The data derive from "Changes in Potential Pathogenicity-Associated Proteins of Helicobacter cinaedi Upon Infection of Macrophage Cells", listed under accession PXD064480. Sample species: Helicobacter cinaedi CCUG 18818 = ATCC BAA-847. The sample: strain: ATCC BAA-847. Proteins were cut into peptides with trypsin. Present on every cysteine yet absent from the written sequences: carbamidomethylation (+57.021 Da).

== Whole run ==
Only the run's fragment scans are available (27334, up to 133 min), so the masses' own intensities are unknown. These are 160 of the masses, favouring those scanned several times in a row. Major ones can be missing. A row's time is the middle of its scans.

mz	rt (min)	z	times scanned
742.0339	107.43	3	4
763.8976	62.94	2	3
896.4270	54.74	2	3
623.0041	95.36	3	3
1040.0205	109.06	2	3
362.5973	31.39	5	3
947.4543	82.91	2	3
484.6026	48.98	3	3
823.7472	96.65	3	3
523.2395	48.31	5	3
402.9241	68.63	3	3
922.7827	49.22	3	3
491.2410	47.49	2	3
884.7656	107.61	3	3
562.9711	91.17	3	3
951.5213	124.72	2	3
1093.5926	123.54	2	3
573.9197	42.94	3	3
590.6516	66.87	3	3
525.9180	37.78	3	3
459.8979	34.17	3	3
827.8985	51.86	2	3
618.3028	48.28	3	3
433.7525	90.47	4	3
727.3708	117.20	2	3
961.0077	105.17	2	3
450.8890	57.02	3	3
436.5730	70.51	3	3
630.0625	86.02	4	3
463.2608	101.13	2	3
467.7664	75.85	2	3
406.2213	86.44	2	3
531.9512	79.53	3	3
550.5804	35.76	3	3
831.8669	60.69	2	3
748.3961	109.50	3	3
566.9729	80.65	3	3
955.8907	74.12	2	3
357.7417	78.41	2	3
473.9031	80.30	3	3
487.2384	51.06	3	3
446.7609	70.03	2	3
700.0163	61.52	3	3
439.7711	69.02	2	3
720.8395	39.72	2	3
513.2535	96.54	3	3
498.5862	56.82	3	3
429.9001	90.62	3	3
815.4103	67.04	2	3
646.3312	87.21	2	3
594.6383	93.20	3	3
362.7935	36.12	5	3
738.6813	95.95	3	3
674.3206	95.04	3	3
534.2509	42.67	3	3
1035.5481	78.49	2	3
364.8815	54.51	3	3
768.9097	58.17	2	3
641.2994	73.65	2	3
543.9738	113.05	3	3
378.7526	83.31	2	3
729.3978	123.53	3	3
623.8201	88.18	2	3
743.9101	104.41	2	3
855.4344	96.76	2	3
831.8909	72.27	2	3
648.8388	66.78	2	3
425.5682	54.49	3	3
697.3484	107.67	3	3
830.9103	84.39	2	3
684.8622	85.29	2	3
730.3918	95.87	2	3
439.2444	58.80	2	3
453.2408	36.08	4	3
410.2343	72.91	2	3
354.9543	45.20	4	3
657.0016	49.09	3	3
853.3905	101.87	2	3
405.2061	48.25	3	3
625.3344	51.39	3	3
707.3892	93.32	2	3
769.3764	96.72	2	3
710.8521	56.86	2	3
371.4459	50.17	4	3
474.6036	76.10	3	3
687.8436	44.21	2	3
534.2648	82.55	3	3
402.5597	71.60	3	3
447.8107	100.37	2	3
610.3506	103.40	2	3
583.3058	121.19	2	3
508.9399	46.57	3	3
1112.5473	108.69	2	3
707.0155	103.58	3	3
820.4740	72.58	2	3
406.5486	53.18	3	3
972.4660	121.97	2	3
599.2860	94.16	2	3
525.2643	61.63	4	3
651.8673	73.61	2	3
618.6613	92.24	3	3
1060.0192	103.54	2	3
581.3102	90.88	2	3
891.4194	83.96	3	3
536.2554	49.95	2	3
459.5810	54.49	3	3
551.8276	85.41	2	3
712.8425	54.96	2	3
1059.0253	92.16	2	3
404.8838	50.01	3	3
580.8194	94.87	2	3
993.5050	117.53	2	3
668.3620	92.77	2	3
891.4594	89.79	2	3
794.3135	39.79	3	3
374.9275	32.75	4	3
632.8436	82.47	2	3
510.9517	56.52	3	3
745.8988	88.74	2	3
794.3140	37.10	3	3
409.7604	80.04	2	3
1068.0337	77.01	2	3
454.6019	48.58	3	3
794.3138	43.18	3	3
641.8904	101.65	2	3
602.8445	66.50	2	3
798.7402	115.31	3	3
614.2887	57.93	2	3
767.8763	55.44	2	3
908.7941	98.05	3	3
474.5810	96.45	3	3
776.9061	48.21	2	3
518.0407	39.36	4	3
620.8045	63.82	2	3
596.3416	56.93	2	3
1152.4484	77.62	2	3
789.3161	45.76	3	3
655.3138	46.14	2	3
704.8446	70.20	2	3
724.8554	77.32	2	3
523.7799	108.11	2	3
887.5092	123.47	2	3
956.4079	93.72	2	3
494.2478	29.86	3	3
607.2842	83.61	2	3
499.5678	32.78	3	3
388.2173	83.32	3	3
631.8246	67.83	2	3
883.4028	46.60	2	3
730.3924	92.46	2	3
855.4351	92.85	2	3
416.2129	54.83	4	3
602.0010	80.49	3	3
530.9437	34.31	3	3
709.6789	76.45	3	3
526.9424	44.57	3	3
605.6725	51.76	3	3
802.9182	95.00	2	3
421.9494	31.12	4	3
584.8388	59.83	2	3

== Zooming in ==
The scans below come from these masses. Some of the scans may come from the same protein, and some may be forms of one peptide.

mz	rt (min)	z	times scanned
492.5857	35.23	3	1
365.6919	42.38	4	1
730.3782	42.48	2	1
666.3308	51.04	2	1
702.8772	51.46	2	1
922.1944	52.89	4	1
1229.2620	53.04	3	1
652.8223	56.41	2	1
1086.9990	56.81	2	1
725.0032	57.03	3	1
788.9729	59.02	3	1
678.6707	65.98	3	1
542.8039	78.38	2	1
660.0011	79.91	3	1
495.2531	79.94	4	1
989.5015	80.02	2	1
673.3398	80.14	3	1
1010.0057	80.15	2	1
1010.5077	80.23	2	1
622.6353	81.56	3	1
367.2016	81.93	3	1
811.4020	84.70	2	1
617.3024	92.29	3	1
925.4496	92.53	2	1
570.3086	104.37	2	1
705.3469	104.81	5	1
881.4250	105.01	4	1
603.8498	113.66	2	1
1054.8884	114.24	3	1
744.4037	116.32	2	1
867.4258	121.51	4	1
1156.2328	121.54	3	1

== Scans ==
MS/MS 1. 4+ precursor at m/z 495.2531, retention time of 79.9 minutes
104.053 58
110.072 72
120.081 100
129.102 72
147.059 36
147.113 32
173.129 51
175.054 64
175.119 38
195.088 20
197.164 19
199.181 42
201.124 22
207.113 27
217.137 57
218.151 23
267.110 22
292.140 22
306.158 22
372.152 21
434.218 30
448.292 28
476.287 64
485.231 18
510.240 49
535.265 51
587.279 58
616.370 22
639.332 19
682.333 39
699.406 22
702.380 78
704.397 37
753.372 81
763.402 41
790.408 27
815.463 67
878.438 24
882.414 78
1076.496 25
Fragment matches:
* 104.053 = Imm-M
* 110.072 = Imm-H
* 120.081 = Imm-F
* 173.129 = int IS-CO
* 175.119 = y1
* 195.088 = int GH
* 201.124 = int IS
* 267.110 = int HE
* 292.140 = int PGH
* 306.158 = y2
* 434.218 = y3
* 448.292 = a4
* 476.287 = b4
* 510.240 = y8^2
* 535.265 = y4
* 587.279 = y10^2
* 682.333 = y5
* 704.397 = b6
* 753.372 = y6
* 882.414 = y7
* 1076.496 = y9
Best candidate: KISFIDTPGHEAFTQMR
Match probability: 99%
From: Translation initiation factor IF-2 (infB, A0AAI8MKP0)

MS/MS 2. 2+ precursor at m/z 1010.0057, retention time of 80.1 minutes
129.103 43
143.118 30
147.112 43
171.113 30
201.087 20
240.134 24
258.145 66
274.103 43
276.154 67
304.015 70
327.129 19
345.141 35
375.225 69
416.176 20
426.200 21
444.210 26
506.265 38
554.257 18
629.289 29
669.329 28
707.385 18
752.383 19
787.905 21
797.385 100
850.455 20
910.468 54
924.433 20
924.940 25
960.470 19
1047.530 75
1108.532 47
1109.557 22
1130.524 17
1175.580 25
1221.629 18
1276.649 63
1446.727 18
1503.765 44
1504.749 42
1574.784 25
Fragment matches:
* 129.103 = y1-H2O
* 143.118 = a2
* 147.112 = y1
* 171.113 = b2
* 201.087 = int EA
* 240.134 = b3-H2O
* 258.145 = b3
* 274.103 = int SGE
* 276.154 = y2
* 345.141 = int ASGE
* 375.225 = y3
* 426.200 = b5-H2O
* 444.210 = b5
* 506.265 = y4
* 554.257 = b7-H2O
* 629.289 = b8
* 669.329 = y5
* 752.383 = y14^2
* 787.905 = y15^2
* 797.385 = y7
* 910.468 = y8
* 1047.530 = y9
* 1108.532 = b12
* 1175.580 = y10
* 1221.629 = b13
* 1276.649 = y11
* 1446.727 = y13
* 1503.765 = y14
* 1574.784 = y15
Best candidate: VASGEAGGITQHIGAYMVEK picked at isotope +1
Match probability: 99%
From: Translation initiation factor IF-2 (infB, A0AAI8MKP0)

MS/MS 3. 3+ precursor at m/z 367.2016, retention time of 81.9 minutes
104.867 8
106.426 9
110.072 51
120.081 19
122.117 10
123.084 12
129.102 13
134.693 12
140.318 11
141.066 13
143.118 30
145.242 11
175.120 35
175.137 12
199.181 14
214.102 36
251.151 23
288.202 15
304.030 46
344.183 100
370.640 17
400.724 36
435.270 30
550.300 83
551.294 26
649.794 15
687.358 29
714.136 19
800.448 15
Fragment matches:
* 110.072 = Imm-H
* 120.081 = Imm-F
* 175.120 = y1
* 251.151 = int LH
* 288.202 = y2
* 344.183 = y5^2
* 400.724 = y6^2
* 435.270 = y3
* 550.300 = b5
* 687.358 = y5
* 800.448 = y6
Best candidate: EGILHDFIR
Match probability: 99%
From: Pseudaminic acid biosynthesis N-acetyl transferase (pseH, A0AAI8QHZ3)

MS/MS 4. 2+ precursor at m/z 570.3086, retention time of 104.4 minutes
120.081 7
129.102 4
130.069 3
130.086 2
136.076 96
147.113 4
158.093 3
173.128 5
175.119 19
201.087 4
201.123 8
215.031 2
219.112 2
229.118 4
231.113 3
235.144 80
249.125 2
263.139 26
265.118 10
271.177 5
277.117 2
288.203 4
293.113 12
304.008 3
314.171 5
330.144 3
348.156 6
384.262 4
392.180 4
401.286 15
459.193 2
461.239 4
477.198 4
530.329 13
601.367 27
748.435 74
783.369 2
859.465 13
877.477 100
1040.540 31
Fragment matches:
* 120.081 = Imm-F
* 136.076 = Imm-Y
* 158.093 = y1-NH3
* 175.119 = y1
* 201.087 = int AE
* 219.112 = int FA
* 235.144 = a2
* 249.125 = int EF-CO
* 263.139 = b2
* 265.118 = int YE-CO
* 271.177 = y2-NH3
* 277.117 = int EF
* 288.203 = y2
* 293.113 = int YE
* 314.171 = int AEL
* 330.144 = int EFA-H2O
* 348.156 = int EFA
* 384.262 = y3-NH3
* 392.180 = b3
* 401.286 = y3
* 461.239 = int FAEL
* 477.198 = int EFAE
* 530.329 = y4
* 601.367 = y5
* 748.435 = y6
* 859.465 = y7-H2O
* 877.477 = y7
* 1040.540 = y8
Best candidate: VYEFAELIR
Match probability: 99%
From: Translation initiation factor IF-2 (infB, A0AAI8MKP0)

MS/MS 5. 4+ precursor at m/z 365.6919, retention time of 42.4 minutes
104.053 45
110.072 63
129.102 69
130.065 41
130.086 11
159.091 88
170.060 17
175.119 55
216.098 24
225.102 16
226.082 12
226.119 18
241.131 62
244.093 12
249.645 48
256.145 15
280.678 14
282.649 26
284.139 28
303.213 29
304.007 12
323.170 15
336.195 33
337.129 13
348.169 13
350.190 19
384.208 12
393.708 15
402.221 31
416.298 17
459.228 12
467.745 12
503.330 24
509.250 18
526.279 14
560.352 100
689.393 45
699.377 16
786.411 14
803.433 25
Fragment matches:
* 104.053 = Imm-M
* 159.091 = Imm-W
* 175.119 = y1
* 216.098 = int NE-CO
* 226.082 = int NE-H2O
* 226.119 = b2-NH3
* 244.093 = int NE
* 256.145 = int PW-CO
* 280.678 = y5^2
* 284.139 = int PW
* 303.213 = y2
* 323.170 = b3-NH3
* 336.195 = y6-H2O^2
* 393.708 = y7-NH3^2
* 402.221 = y7^2
* 416.298 = y3
* 459.228 = y8-NH3^2
* 467.745 = y8^2
* 503.330 = y4
* 509.250 = b4-NH3
* 526.279 = b4
* 560.352 = y5
* 689.393 = y6
* 786.411 = y7-NH3
* 803.433 = y7
Best candidate: KNPWMNEGSIKR
Match probability: 99%
From: Translation initiation factor IF-2 (infB, A0AAI8MKP0)

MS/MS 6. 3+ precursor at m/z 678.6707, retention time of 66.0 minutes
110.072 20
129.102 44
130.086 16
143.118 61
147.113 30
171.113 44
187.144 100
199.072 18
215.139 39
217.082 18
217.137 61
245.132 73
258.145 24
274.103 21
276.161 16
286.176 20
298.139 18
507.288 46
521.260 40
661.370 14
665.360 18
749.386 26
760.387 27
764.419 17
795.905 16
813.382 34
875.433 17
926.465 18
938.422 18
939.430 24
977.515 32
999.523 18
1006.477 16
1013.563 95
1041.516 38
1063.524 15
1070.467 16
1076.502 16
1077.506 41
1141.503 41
Fragment matches:
* 110.072 = Imm-H
* 129.102 = y1-H2O
* 130.086 = y1-NH3
* 143.118 = a2
* 147.113 = y1
* 171.113 = b2
* 258.145 = b3
* 274.103 = int SGE
* 749.386 = y7-CH4SO
* 760.387 = y14^2
* 795.905 = y15^2
* 813.382 = y7
* 926.465 = y8
* 999.523 = y9-CH4SO
* 1063.524 = y9
Best candidate: VASGEAGGITQHIGAYM(+15.99)VEK
Match probability: 90%
From: Translation initiation factor IF-2 (infB, A0AAI8MKP0)

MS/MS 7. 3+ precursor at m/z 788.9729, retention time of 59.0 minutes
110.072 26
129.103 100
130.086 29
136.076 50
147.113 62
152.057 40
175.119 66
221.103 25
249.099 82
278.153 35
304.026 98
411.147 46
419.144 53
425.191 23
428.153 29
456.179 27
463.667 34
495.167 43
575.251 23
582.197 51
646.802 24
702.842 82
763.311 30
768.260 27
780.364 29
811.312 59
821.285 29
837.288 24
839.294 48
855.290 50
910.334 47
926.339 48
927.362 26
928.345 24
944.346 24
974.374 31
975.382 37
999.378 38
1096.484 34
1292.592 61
Fragment matches: nothing assigned
Best candidate: no peptide assigned

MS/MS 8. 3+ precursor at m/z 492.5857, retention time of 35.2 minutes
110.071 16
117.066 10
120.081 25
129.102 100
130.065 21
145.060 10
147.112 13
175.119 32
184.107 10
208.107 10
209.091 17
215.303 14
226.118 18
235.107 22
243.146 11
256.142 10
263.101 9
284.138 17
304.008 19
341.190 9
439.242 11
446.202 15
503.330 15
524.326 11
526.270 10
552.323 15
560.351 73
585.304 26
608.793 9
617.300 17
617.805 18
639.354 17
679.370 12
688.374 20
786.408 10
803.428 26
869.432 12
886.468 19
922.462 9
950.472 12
Relative to scan 5, this peptide measures about 16.00 Da heavier. Recurring here: scan 5's b4, y1, y4, y5 and y7.
Fragment matches:
* 175.119 = y1
* 226.118 = b2-NH3
* 243.146 = b2
* 503.330 = y4
* 526.270 = b4
* 560.351 = y5
* 585.304 = y10-CH4SO^2
* 608.793 = y10-NH3^2
* 617.300 = y10^2
* 617.805 = y10^2 isotope
* 786.408 = y7-NH3
* 803.428 = y7
* 886.468 = y8-CH4SO
* 950.472 = y8
Best candidate: KNPWM(+15.99)NEGSIKR
Match probability: 99%
From: Translation initiation factor IF-2 (infB, A0AAI8MKP0)

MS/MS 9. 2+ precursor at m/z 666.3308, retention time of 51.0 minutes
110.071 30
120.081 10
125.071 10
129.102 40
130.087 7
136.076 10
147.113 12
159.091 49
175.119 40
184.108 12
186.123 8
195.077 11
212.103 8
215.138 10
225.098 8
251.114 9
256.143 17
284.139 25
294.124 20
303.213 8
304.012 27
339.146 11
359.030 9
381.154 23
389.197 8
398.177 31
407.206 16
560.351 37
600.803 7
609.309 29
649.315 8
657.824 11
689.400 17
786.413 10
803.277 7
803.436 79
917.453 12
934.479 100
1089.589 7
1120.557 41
Compared with scan 5, this peptide measures about 128.09 Da lighter. Shared peaks include that scan's y1, y2, y5, y6 and y7. Moved by the same mass: that scan's b4 to 398.177 (b3 here).
Fragment matches:
* 159.091 = Imm-W
* 175.119 = y1
* 184.108 = a2
* 195.077 = b2-NH3
* 212.103 = b2
* 256.143 = int PW-CO
* 284.139 = int PW
* 303.213 = y2
* 381.154 = b3-NH3
* 398.177 = b3
* 560.351 = y5
* 609.309 = y10^2
* 689.400 = y6
* 786.413 = y7-NH3
* 803.436 = y7
* 917.453 = y8-NH3
* 934.479 = y8
* 1120.557 = y9
Best candidate: NPWMNEGSIKR
Match probability: 99%
From: Translation initiation factor IF-2 (infB, A0AAI8MKP0)

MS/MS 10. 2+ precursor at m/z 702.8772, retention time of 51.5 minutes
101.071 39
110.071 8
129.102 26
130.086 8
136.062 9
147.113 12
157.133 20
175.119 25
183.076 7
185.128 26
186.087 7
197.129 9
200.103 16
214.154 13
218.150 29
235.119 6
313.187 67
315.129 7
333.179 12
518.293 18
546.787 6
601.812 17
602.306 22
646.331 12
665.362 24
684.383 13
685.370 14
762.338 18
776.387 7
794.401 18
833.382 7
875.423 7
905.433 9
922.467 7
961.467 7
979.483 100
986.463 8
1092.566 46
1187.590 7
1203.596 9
Fragment matches:
* 101.071 = Imm-Q
* 129.102 = y1-H2O
* 130.086 = y1-NH3
* 147.113 = y1
* 157.133 = a2
* 185.128 = b2
* 186.087 = int GQ
* 200.103 = int AQ
* 218.150 = y2
* 313.187 = b3
* 315.129 = int GQE
* 333.179 = y3
* 518.293 = y5
* 546.787 = y10^2
* 601.812 = y11-H2O^2
* 602.306 = y11-NH3^2
* 646.331 = y12^2
* 665.362 = y6
* 776.387 = y7-H2O
* 794.401 = y7
* 905.433 = y8-NH3
* 922.467 = y8
* 961.467 = y9-H2O
* 979.483 = y9
* 1092.566 = y10
* 1203.596 = y11-NH3
Best candidate: LAQIGQEFGKDAK
Match probability: 99%
From: Translation initiation factor IF-2 (infB, A0AAI8MKP0)

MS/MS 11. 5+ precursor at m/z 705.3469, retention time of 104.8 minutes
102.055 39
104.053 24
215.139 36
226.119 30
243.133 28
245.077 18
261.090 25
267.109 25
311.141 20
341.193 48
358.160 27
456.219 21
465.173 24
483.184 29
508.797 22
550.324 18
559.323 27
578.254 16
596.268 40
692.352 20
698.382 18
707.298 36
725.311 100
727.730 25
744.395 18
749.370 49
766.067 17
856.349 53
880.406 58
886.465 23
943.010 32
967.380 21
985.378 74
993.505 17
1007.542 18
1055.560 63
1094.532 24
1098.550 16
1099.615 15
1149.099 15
Fragment matches:
* 102.055 = a1
* 104.053 = Imm-M
* 215.139 = int TI
* 226.119 = int PQ
* 243.133 = int EI
* 245.077 = int ED
* 261.090 = int EM
* 267.109 = b2
* 341.193 = y3
* 358.160 = int LED
* 456.219 = y4
* 465.173 = b4-H2O
* 483.184 = b4
* 578.254 = b5-H2O
* 596.268 = b5
* 692.352 = y6
* 707.298 = b12^2
* 725.311 = b6
* 727.730 = y20^3
* 749.370 = y7
* 766.067 = y21^3
* 856.349 = b7
* 880.406 = y8
* 886.465 = y16^2
* 943.010 = y17^2
* 967.380 = b8-H2O
* 985.378 = b8
* 993.505 = y9
* 1055.560 = y19^2
* 1094.532 = y10
Best candidate: EHSEIEMELEDAPQLERPPVVTIMGHVDHGK
Match probability: 99%
From: Translation initiation factor IF-2 (infB, A0AAI8MKP0)

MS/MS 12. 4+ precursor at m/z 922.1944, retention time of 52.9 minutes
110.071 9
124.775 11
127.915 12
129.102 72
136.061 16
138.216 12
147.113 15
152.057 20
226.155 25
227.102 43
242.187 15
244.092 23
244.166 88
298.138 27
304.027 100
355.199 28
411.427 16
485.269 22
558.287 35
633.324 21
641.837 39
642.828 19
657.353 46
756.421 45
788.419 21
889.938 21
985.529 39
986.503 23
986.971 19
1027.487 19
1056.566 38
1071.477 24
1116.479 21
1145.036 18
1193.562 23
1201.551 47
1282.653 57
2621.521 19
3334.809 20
Fragment matches:
* 129.102 = y1-H2O
* 147.113 = y1
* 226.155 = y2-H2O
* 227.102 = int PE
* 242.187 = b2
* 244.092 = int QD
* 244.166 = y2
* 298.138 = int PEA
* 355.199 = y3-H2O
* 485.269 = b4
* 558.287 = y5
* 633.324 = y12-NH3^2
* 641.837 = y12^2
* 657.353 = y6
* 756.421 = y7
* 985.529 = y9
* 1027.487 = b9
* 1056.566 = y10
* 1071.477 = b20-NH3^2
* 1201.551 = b22^2
* 1282.653 = y12
Best candidate: IKQDSPQTEATSPKESQDSTQDPEATQVVNAEPK picked at isotope +2
Match probability: 90%
From: Translation initiation factor IF-2 (infB, A0AAI8MKP0)

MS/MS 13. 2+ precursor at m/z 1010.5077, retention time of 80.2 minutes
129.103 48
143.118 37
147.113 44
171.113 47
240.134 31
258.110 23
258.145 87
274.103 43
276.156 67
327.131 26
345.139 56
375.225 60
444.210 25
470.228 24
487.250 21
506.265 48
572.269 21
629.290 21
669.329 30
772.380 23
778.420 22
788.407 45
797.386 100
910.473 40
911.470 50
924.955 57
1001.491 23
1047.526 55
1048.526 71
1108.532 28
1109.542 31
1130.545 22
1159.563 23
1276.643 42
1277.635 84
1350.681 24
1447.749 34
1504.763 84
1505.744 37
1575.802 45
Fragment matches:
* 129.103 = y1-H2O
* 143.118 = a2
* 147.113 = y1
* 171.113 = b2
* 240.134 = b3-H2O
* 258.110 = int GEA
* 258.145 = b3
* 274.103 = int SGE
* 276.156 = y2
* 345.139 = int ASGE
* 375.225 = y3
* 444.210 = b5
* 506.265 = y4
* 572.269 = b7
* 629.290 = b8
* 669.329 = y5
* 797.386 = y7
* 910.473 = y8
* 911.470 = y8 isotope
* 924.955 = y18^2
* 1001.491 = parent-NH3^2
* 1047.526 = y9
* 1048.526 = y9 isotope
* 1277.635 = y11
* 1350.681 = b15
* 1504.763 = y14
* 1575.802 = y15
Best candidate: VASGEAGGITQ(+0.98)HIGAYMVEK picked at isotope +1
Match probability: 85%
Close rivals: VASGEAGGITQHIGAYMVEK picked at isotope +2, probability 5%
From: Translation initiation factor IF-2 (infB, A0AAI8MKP0)

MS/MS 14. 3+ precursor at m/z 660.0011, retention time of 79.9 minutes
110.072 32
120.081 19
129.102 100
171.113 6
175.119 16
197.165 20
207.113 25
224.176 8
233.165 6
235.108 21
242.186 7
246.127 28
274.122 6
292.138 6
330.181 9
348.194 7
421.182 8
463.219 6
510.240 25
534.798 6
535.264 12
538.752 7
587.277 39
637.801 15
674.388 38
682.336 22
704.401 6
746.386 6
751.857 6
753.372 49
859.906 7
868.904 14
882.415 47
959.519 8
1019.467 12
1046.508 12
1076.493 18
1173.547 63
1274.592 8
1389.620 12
The same neutral mass as scan 1, in a different charge state and at about the same time. Recurring here: scan 1's y1, y4, y5, y6, y7, y8^2, y9 and y10^2.
Fragment matches:
* 110.072 = Imm-H
* 120.081 = Imm-F
* 175.119 = y1
* 207.113 = int SF-CO
* 224.176 = b2-H2O
* 235.108 = int SF
* 242.186 = b2
* 292.138 = int PGH
* 330.181 = int ISF-H2O
* 348.194 = int ISF
* 421.182 = int PGHE
* 463.219 = int SFID
* 510.240 = y8^2
* 535.264 = y4
* 538.752 = y9^2
* 587.277 = y10^2
* 637.801 = y11^2
* 682.336 = y5
* 704.401 = b6
* 751.857 = y13^2
* 753.372 = y6
* 859.906 = y15-H2O^2
* 868.904 = y15^2
* 882.415 = y7
* 959.519 = b9
* 1019.467 = y8
* 1076.493 = y9
* 1173.547 = y10
* 1274.592 = y11
* 1389.620 = y12
Best candidate: KISFIDTPGHEAFTQMR
Match probability: 99%
From: Translation initiation factor IF-2 (infB, A0AAI8MKP0)

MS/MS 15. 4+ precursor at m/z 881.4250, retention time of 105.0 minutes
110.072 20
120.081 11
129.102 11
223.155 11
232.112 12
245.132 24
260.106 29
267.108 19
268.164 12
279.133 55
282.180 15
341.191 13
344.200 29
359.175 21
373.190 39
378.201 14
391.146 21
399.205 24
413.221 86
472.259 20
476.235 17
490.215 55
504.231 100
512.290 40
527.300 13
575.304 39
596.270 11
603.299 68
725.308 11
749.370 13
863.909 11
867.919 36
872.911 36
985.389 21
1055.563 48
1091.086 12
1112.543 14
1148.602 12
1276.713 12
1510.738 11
The same neutral mass as scan 11, in a different charge state and at about the same time. Shared peaks include scan 11's b2, b5, b6, b8, y3, y7 and y19^2.
Fragment matches:
* 110.072 = Imm-H
* 129.102 = y1-H2O
* 267.108 = b2
* 341.191 = y3
* 596.270 = b5
* 725.308 = b6
* 749.370 = y7
* 985.389 = b8
* 1055.563 = y19^2
* 1091.086 = y20^2
* 1148.602 = y21^2
Best candidate: EHSEIEMELEDAPQLERPPVVTIMGHVDHGK
Match probability: 90%
From: Translation initiation factor IF-2 (infB, A0AAI8MKP0)

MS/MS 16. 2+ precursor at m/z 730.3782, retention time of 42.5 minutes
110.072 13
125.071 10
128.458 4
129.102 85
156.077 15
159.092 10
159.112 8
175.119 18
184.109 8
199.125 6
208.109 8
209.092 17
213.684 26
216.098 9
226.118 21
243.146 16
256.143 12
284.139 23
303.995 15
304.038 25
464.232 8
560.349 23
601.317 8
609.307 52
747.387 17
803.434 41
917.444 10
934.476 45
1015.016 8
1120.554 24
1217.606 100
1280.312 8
Same neutral mass as scan 5, at another charge and at about the same time. Shared peaks include scan 5's y1, y5 and y7.
Fragment matches:
* 159.092 = Imm-W
* 175.119 = y1
* 226.118 = b2-NH3
* 243.146 = b2
* 256.143 = int PW-CO
* 284.139 = int PW
* 560.349 = y5
* 609.307 = y10^2
* 803.434 = y7
* 917.444 = y8-NH3
* 934.476 = y8
* 1120.554 = y9
* 1217.606 = y10
Best candidate: KNPWMNEGSIKR
Match probability: 99%
From: Translation initiation factor IF-2 (infB, A0AAI8MKP0)

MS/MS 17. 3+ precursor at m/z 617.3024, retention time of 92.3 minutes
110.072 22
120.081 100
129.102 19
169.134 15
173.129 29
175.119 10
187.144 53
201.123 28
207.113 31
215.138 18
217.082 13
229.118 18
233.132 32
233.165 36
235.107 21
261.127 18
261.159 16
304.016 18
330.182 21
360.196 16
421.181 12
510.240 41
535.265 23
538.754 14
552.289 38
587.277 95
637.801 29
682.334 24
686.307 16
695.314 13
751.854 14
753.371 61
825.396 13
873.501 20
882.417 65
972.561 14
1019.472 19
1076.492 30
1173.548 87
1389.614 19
Relative to scan 14, this peptide measures about 128.10 Da lighter. Shared peaks include that scan's y8^2, y9, y9^2, y10, y10^2, y11^2, y12 and y13^2.
Fragment matches:
* 110.072 = Imm-H
* 120.081 = Imm-F
* 173.129 = a2
* 175.119 = y1
* 201.123 = b2
* 207.113 = int SF-CO
* 217.082 = int DT
* 229.118 = int ID
* 233.165 = int FI-CO
* 235.107 = int SF
* 261.159 = int FI
* 330.182 = b3-H2O
* 421.181 = int PGHE
* 510.240 = y8^2
* 535.265 = y4
* 538.754 = y9^2
* 587.277 = y10^2
* 637.801 = y11^2
* 682.334 = y5
* 686.307 = y12-H2O^2
* 695.314 = y12^2
* 751.854 = y13^2
* 753.371 = y6
* 825.396 = y14^2
* 882.417 = y7
* 1019.472 = y8
* 1076.492 = y9
* 1173.548 = y10
* 1389.614 = y12
Best candidate: ISFIDTPGHEAFTQMR
Match probability: 99%
From: Translation initiation factor IF-2 (infB, A0AAI8MKP0)

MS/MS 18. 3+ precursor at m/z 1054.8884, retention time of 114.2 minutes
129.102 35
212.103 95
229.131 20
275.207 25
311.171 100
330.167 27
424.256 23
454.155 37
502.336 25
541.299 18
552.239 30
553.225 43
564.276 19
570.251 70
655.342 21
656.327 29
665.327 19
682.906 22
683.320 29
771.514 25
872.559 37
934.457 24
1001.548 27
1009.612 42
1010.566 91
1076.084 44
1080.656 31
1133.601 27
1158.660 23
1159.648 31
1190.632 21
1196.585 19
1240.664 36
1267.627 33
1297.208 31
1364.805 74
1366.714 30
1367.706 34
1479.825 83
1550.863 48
Fragment matches: nothing assigned
Best candidate: unassigned

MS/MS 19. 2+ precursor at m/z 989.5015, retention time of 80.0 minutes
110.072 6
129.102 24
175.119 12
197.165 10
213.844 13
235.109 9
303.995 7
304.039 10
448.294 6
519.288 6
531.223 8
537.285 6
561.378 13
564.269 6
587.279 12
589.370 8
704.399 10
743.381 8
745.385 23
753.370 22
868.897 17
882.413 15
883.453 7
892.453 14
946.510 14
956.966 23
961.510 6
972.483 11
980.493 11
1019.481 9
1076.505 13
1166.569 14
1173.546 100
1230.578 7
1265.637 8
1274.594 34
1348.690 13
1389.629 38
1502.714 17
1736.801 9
The same neutral mass as scan 1, in a different charge state and at about the same time. Recurring here: that scan's b6, y1, y6, y7, y9 and y10^2.
Fragment matches:
* 110.072 = Imm-H
* 175.119 = y1
* 235.109 = int SF
* 561.378 = a5
* 587.279 = y10^2
* 589.370 = b5
* 704.399 = b6
* 753.370 = y6
* 868.897 = y15^2
* 882.413 = y7
* 980.493 = parent-H2O^2
* 1019.481 = y8
* 1076.505 = y9
* 1173.546 = y10
* 1274.594 = y11
* 1389.629 = y12
* 1502.714 = y13
* 1736.801 = y15
Best candidate: KISFIDTPGHEAFTQMR
Match probability: 99%
From: Translation initiation factor IF-2 (infB, A0AAI8MKP0)

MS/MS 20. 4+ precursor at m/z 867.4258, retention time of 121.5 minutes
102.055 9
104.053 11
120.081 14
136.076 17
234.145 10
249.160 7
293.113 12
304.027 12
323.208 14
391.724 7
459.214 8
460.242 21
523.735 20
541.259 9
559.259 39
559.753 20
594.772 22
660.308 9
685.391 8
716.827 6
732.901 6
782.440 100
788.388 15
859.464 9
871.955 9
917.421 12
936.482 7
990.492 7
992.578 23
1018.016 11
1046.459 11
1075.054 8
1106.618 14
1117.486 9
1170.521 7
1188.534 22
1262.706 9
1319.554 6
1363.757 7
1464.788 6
Fragment matches:
* 102.055 = Imm-E
* 104.053 = Imm-M
* 120.081 = Imm-F
* 136.076 = Imm-Y
* 234.145 = y2
* 293.113 = int YE
* 323.208 = int PPK
* 391.724 = y7^2
* 460.242 = y4
* 541.259 = b6-H2O
* 660.308 = b7
* 685.391 = y6
* 732.901 = y14^2
* 782.440 = y7
* 788.388 = b8
* 871.955 = y16^2
* 917.421 = b9
* 936.482 = y17^2
* 992.578 = y9
* 1018.016 = y18^2
* 1046.459 = b10
* 1106.618 = y10
* 1117.486 = b11
* 1170.521 = b12-H2O
* 1188.534 = b12
* 1262.706 = y12
* 1319.554 = b13
* 1363.757 = y13
* 1464.788 = y14
Best candidate: TPSSSVTQEEAAMLYEFMTTGVNPLPPKPESK
Match probability: 95%
From: Translation initiation factor IF-2 (infB, A0AAI8MKP0)

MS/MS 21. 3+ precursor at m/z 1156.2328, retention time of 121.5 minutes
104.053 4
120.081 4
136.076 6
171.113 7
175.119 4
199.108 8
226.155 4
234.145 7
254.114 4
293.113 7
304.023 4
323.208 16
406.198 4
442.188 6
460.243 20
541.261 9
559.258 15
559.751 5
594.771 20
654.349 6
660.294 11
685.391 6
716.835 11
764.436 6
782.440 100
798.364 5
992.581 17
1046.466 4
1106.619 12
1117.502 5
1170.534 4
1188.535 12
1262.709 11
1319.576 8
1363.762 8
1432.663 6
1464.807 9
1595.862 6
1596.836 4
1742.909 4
Same neutral mass as scan 20, at another charge and at about the same time. The peaks in common include scan 20's y4, y6, y7, y9, y10, y12, y13 and y14.
Fragment matches:
* 104.053 = Imm-M
* 120.081 = Imm-F
* 136.076 = Imm-Y
* 171.113 = a2
* 199.108 = b2
* 226.155 = int PK
* 234.145 = y2
* 293.113 = int YE
* 323.208 = int PPK
* 406.198 = int LYE
* 442.188 = b5-H2O
* 460.243 = y4
* 541.261 = b6-H2O
* 685.391 = y6
* 764.436 = y7-H2O
* 782.440 = y7
* 992.581 = y9
* 1046.466 = b10
* 1106.619 = y10
* 1117.502 = b11
* 1170.534 = b12-H2O
* 1188.535 = b12
* 1262.709 = y12
* 1319.576 = b13
* 1363.762 = y13
* 1432.663 = b14
* 1464.807 = y14
* 1595.862 = y15
* 1742.909 = y16
Best candidate: TPSSSVTQEEAAMLYEFMTTGVNPLPPKPESK
Match probability: 95%
From: Translation initiation factor IF-2 (infB, A0AAI8MKP0)

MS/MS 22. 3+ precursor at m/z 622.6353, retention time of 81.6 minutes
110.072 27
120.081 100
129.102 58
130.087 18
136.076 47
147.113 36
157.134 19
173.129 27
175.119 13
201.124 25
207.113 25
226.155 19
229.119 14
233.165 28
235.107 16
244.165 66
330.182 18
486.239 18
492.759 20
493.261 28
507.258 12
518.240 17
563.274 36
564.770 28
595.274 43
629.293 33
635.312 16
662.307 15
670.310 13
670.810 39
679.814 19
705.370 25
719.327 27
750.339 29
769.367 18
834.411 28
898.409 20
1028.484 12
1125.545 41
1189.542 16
Compared with scan 17, this peptide measures about 16.00 Da heavier. Recurring here: that scan's b2 and y1. Shifted by that mass, divided by the ion's charge: that scan's y6 to 769.367, y7 to 898.409, y8^2 to 518.240, y10 to 1189.542, y10^2 to 595.274.
Fragment matches:
* 110.072 = Imm-H
* 120.081 = Imm-F
* 173.129 = a2
* 175.119 = y1
* 201.124 = b2
* 330.182 = b3-H2O
* 486.239 = y8-CH4SO^2
* 518.240 = y8^2
* 563.274 = y10-CH4SO^2
* 595.274 = y10^2
* 705.370 = y6-CH4SO
* 769.367 = y6
* 834.411 = y7-CH4SO
* 898.409 = y7
* 1125.545 = y10-CH4SO
* 1189.542 = y10
Best candidate: ISFIDTPGHEAFTQM(+15.99)R
Match probability: 90%
From: Translation initiation factor IF-2 (infB, A0AAI8MKP0)

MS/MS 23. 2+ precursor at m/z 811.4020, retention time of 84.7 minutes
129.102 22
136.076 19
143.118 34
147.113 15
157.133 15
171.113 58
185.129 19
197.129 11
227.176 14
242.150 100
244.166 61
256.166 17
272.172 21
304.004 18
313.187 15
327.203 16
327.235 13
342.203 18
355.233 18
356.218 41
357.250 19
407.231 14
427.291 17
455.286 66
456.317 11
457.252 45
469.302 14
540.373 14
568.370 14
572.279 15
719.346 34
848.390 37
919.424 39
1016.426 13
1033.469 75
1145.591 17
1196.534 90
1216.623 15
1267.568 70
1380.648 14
Fragment matches:
* 136.076 = Imm-Y
* 143.118 = a2
* 157.133 = int AL-CO
* 171.113 = b2
* 185.129 = int AL
* 242.150 = b3
* 256.166 = int ALA
* 272.172 = y2
* 355.233 = b4
* 457.252 = y4
* 572.279 = y5
* 719.346 = y6
* 848.390 = y7
* 919.424 = y8
* 1033.469 = y9
* 1196.534 = y10
* 1267.568 = y11
* 1380.648 = y12
Best candidate: AVALAYNAEFDNAPR
Match probability: 99%
From: Flagellar basal body protein (flhB_2, A0AAI8QI38)

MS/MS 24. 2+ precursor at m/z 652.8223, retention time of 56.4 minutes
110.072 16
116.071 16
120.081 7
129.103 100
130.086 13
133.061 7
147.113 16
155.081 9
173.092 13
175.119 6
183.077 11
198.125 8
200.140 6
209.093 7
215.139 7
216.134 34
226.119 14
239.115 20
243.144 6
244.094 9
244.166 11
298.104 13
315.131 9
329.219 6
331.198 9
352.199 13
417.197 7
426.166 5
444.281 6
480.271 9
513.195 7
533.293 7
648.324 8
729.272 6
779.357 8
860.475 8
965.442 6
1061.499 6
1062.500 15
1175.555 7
Against scan 16, the neutral mass is about 155.11 Da lighter. Shared peaks include that scan's b2. Moved by the same mass: scan 16's y7 to 648.324 (y6 here), y8 to 779.357 (y7 here), y9 to 965.442 (y8 here), y10 to 1062.500 (y9 here).
Fragment matches:
* 129.103 = y1-H2O
* 130.086 = y1-NH3
* 147.113 = y1
* 226.119 = b2-NH3
* 243.144 = b2
* 329.219 = y3-H2O
* 533.293 = y5
* 648.324 = y6
* 779.357 = y7
* 965.442 = y8
* 1062.500 = y9
Best candidate: KNPWMN(+0.98)EGSIK
Match probability: 98%
From: Translation initiation factor IF-2 (infB, A0AAI8MKP0)

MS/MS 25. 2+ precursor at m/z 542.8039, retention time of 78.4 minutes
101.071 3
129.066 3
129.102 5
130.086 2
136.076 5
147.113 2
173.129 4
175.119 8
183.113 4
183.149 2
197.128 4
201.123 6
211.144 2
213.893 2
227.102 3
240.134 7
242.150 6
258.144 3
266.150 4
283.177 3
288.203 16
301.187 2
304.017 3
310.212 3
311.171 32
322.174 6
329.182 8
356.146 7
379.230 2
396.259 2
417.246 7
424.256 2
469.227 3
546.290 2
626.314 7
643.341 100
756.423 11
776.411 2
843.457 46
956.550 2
Fragment matches:
* 101.071 = a2
* 129.066 = b2
* 173.129 = int IS-CO
* 175.119 = y1
* 183.113 = int IS-H2O
* 183.149 = int IP-CO
* 201.123 = int IS
* 211.144 = int IP
* 227.102 = int PE
* 242.150 = b3
* 288.203 = y2
* 301.187 = a4
* 311.171 = b4-H2O
* 322.174 = y5^2
* 329.182 = b4
* 356.146 = int PEE
* 417.246 = y3
* 424.256 = b5-H2O
* 469.227 = int IPEE
* 546.290 = y4
* 626.314 = y5-NH3
* 643.341 = y5
* 756.423 = y6
* 843.457 = y7
* 956.550 = y8
Best candidate: GAISIPEEIR
Match probability: 99%
From: Translation initiation factor IF-2 (infB, A0AAI8MKP0)

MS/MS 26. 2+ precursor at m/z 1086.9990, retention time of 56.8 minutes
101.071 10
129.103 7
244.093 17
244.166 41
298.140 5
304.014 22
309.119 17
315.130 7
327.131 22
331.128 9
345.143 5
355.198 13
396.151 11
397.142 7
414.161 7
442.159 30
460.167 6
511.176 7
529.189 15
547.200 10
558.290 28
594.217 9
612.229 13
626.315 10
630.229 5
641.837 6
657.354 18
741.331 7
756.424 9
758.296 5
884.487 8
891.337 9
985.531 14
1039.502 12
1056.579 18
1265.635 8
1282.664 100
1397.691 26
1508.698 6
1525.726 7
Fragment matches:
* 101.071 = Imm-Q
* 129.103 = y1-H2O
* 244.093 = int QD
* 244.166 = y2
* 298.140 = int PEA
* 315.130 = int NAE
* 327.131 = b3-H2O
* 331.128 = int SQD
* 345.143 = b3
* 355.198 = y3-H2O
* 442.159 = b4-H2O
* 460.167 = b4
* 529.189 = b5-H2O
* 547.200 = b5
* 558.290 = y5
* 626.315 = int PEATQV
* 630.229 = b6-H2O
* 641.837 = y12^2
* 657.354 = y6
* 756.424 = y7
* 758.296 = b7-H2O
* 884.487 = y8
* 891.337 = b8
* 985.531 = y9
* 1056.579 = y10
* 1265.635 = y12-NH3
* 1282.664 = y12
* 1397.691 = y13
Best candidate: ESQDSTQDPEATQVVNAEPK
Match probability: 99%
From: Translation initiation factor IF-2 (infB, A0AAI8MKP0)

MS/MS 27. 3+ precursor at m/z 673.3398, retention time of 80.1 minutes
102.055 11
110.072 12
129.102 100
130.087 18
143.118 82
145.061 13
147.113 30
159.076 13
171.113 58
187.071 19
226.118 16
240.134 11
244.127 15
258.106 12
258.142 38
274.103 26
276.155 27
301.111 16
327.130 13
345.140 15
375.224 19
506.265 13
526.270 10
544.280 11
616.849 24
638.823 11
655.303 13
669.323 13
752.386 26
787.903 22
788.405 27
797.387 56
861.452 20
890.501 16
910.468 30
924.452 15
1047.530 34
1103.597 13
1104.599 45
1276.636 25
Relative to scan 6, the neutral mass is about 15.99 Da lighter. Recurring here: scan 6's b2, b3 and y1. Shifted by that mass, divided by the ion's charge: scan 6's y7 to 797.387, y8 to 910.468, y9 to 1047.530, y14^2 to 752.386, y15^2 to 787.903.
Fragment matches:
* 102.055 = Imm-E
* 110.072 = Imm-H
* 129.102 = y1-H2O
* 130.087 = y1-NH3
* 143.118 = a2
* 145.061 = int SG
* 147.113 = y1
* 159.076 = int AS
* 171.113 = b2
* 187.071 = int GE
* 240.134 = b3-H2O
* 258.106 = int GEA
* 258.142 = b3
* 274.103 = int SGE
* 276.155 = y2
* 345.140 = int ASGE
* 375.224 = y3
* 506.265 = y4
* 638.823 = y11^2
* 669.323 = y5
* 752.386 = y14^2
* 787.903 = y15^2
* 788.405 = y15^2 isotope
* 797.387 = y7
* 910.468 = y8
* 924.452 = y18^2
* 1047.530 = y9
* 1276.636 = y11
Best candidate: VASGEAGGITQHIGAYMVEK
Match probability: 99%
From: Translation initiation factor IF-2 (infB, A0AAI8MKP0)

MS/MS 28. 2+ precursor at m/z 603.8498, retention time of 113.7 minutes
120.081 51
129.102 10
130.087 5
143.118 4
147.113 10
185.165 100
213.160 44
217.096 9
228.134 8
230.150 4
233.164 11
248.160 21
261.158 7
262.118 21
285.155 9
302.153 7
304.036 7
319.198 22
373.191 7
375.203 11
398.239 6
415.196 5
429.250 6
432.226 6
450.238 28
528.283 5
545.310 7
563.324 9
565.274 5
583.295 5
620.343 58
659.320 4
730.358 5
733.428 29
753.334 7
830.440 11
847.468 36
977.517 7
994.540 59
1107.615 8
Fragment matches:
* 120.081 = Imm-F
* 129.102 = y1-H2O
* 130.087 = y1-NH3
* 147.113 = y1
* 185.165 = a2
* 213.160 = b2
* 228.134 = int NL
* 230.150 = y2-H2O
* 233.164 = int LF-CO
* 248.160 = y2
* 261.158 = int LF
* 262.118 = int FN
* 285.155 = int NLG
* 302.153 = int GLM
* 319.198 = y3
* 373.191 = int GLMA
* 375.203 = int LFN
* 398.239 = int NLGL
* 432.226 = y4-H2O
* 450.238 = y4
* 545.310 = y5-H2O
* 563.324 = y5
* 620.343 = y6
* 733.428 = y7
* 830.440 = y8-NH3
* 847.468 = y8
* 977.517 = y9-NH3
* 994.540 = y9
* 1107.615 = y10
Best candidate: VLFNLGLMATK
Match probability: 99%
From: Translation initiation factor IF-2 (infB, A0AAI8MKP0)

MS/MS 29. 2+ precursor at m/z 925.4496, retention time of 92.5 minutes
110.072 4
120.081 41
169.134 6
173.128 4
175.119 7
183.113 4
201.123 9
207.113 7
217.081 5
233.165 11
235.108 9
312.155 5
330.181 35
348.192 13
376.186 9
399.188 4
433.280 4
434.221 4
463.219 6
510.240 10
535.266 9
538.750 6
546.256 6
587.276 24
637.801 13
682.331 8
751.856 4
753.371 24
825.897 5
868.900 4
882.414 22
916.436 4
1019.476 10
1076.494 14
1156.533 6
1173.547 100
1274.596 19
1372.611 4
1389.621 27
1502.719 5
The same neutral mass as scan 17, at another charge and at about the same time. Recurring here: scan 17's y8^2, y9, y9^2, y10, y10^2, y11^2, y12 and y13^2.
Fragment matches:
* 110.072 = Imm-H
* 120.081 = Imm-F
* 173.128 = a2
* 175.119 = y1
* 183.113 = b2-H2O
* 201.123 = b2
* 207.113 = int SF-CO
* 217.081 = int DT
* 235.108 = int SF
* 330.181 = b3-H2O
* 348.192 = b3
* 376.186 = int FID
* 434.221 = y3
* 463.219 = int SFID
* 510.240 = y8^2
* 535.266 = y4
* 538.750 = y9^2
* 587.276 = y10^2
* 637.801 = y11^2
* 682.331 = y5
* 751.856 = y13^2
* 753.371 = y6
* 868.900 = y15^2
* 882.414 = y7
* 916.436 = parent-H2O^2
* 1019.476 = y8
* 1076.494 = y9
* 1173.547 = y10
* 1274.596 = y11
* 1389.621 = y12
Best candidate: ISFIDTPGHEAFTQMR
Match probability: 99%
From: Translation initiation factor IF-2 (infB, A0AAI8MKP0)

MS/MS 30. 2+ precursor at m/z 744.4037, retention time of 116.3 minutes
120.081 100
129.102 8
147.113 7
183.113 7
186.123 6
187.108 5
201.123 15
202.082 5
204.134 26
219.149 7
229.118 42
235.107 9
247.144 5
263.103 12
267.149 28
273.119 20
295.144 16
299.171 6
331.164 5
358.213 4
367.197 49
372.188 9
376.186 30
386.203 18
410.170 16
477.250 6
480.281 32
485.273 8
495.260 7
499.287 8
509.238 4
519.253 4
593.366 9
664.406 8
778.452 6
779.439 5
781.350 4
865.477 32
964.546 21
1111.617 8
Fragment matches: nothing assigned
Best candidate: unassigned

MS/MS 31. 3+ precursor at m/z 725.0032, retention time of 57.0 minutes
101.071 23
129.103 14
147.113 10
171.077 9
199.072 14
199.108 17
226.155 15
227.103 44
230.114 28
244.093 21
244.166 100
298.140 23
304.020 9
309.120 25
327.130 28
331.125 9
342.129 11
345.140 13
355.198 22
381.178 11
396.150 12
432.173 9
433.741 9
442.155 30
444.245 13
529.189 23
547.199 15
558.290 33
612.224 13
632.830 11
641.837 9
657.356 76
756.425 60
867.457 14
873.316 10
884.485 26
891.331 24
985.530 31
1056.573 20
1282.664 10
Same neutral mass as scan 26, at another charge and at about the same time. The peaks in common include that scan's y5, y6, y7, y8, y9, y10, y12 and y12^2.
Fragment matches:
* 101.071 = Imm-Q
* 129.103 = y1-H2O
* 147.113 = y1
* 199.072 = b2-H2O
* 199.108 = int PE-CO
* 226.155 = y2-H2O
* 227.103 = int PE
* 230.114 = int TQ
* 244.093 = int QD
* 244.166 = y2
* 298.140 = int PEA
* 327.130 = b3-H2O
* 331.125 = int SQD
* 342.129 = int DPE
* 345.140 = b3
* 355.198 = y3-H2O
* 432.173 = int QDST
* 433.741 = y8-H2O^2
* 442.155 = b4-H2O
* 444.245 = y4
* 529.189 = b5-H2O
* 547.199 = b5
* 558.290 = y5
* 632.830 = y12-H2O^2
* 641.837 = y12^2
* 657.356 = y6
* 756.425 = y7
* 867.457 = y8-NH3
* 873.316 = b8-H2O
* 884.485 = y8
* 891.331 = b8
* 985.530 = y9
* 1056.573 = y10
* 1282.664 = y12
Best candidate: ESQDSTQDPEATQVVNAEPK
Match probability: 99%
From: Translation initiation factor IF-2 (infB, A0AAI8MKP0)

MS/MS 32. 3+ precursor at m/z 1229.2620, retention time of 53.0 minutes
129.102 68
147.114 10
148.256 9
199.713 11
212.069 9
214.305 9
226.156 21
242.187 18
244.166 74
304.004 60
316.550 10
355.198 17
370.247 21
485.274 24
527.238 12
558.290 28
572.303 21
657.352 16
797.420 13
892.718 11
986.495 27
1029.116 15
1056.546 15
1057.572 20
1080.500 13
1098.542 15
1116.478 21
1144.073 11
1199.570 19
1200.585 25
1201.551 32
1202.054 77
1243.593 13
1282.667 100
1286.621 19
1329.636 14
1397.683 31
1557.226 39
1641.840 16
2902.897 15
Fragment matches:
* 129.102 = y1-H2O
* 147.114 = y1
* 226.156 = y2-H2O
* 242.187 = b2
* 244.166 = y2
* 355.198 = y3-H2O
* 370.247 = b3
* 485.274 = b4
* 558.290 = y5
* 572.303 = b5
* 657.352 = y6
* 797.420 = b7
* 1098.542 = b10
* 1199.570 = b11
* 1201.551 = b22^2
* 1202.054 = b22^2 isotope
* 1282.667 = y12
* 1286.621 = b12
* 1397.683 = y13
Best candidate: IKQDSPQTEATSPKESQDSTQDPEATQVVNAEPK picked at isotope +2
Match probability: 55%
Close rivals: IKQDSPQTEATSPKESQ(+0.98)DSTQDPEATQVVNAEPK picked at isotope +1, probability 25%
From: Translation initiation factor IF-2 (infB, A0AAI8MKP0)

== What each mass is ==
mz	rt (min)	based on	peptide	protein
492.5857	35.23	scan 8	KNPWM(+15.99)NEGSIKR	infB
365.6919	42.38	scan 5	KNPWMNEGSIKR	infB
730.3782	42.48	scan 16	KNPWMNEGSIKR	infB
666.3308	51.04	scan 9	NPWMNEGSIKR	infB
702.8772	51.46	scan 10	LAQIGQEFGKDAK	infB
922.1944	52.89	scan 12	IKQDSPQTEATSPKESQDSTQDPEATQVVNAEPK picked at isotope +2	infB
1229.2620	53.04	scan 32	IKQDSPQTEATSPKESQDSTQDPEATQVVNAEPK picked at isotope +2 (uncertain)	infB
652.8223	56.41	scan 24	KNPWMN(+0.98)EGSIK	infB
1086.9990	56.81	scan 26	ESQDSTQDPEATQVVNAEPK	infB
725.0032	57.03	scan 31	ESQDSTQDPEATQVVNAEPK	infB
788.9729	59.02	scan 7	unassigned	-
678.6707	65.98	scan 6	VASGEAGGITQHIGAYM(+15.99)VEK	infB
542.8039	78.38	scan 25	GAISIPEEIR	infB
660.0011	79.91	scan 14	KISFIDTPGHEAFTQMR	infB
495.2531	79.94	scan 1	KISFIDTPGHEAFTQMR	infB
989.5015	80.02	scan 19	KISFIDTPGHEAFTQMR	infB
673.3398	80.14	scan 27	VASGEAGGITQHIGAYMVEK	infB
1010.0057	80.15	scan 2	VASGEAGGITQHIGAYMVEK picked at isotope +1	infB
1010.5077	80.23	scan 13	VASGEAGGITQ(+0.98)HIGAYMVEK picked at isotope +1	infB
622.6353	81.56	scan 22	ISFIDTPGHEAFTQM(+15.99)R	infB
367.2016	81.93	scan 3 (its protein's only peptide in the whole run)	EGILHDFIR	pseH (rests on one peptide)
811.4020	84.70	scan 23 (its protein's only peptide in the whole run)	AVALAYNAEFDNAPR	Flagellar basal body protein (A0AAI8QI38) (rests on one peptide)
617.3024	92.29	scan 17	ISFIDTPGHEAFTQMR	infB
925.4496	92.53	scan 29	ISFIDTPGHEAFTQMR	infB
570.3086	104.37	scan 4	VYEFAELIR	infB
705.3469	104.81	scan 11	EHSEIEMELEDAPQLERPPVVTIMGHVDHGK	infB
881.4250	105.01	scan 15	EHSEIEMELEDAPQLERPPVVTIMGHVDHGK	infB
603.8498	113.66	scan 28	VLFNLGLMATK	infB
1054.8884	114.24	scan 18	unassigned	-
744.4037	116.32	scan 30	unassigned	-
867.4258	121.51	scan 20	TPSSSVTQEEAAMLYEFMTTGVNPLPPKPESK	infB
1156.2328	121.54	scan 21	TPSSSVTQEEAAMLYEFMTTGVNPLPPKPESK	infB

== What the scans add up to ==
- Scans 1, 2, 4, 5, 6, 8, 9, 10, 11, 12, 13, 14, 15, 16, 17, 19, 20, 21, 22, 24, 25, 26, 27, 28, 29, 31 and 32: 14 peptides of Translation initiation factor IF-2 (infB, A0AAI8MKP0). These scans cover residues 6-18, 33-64, 117-150, 272-283, 302-320, 329-339, 366-396, 408-427 and 431-447 of its 882 residues.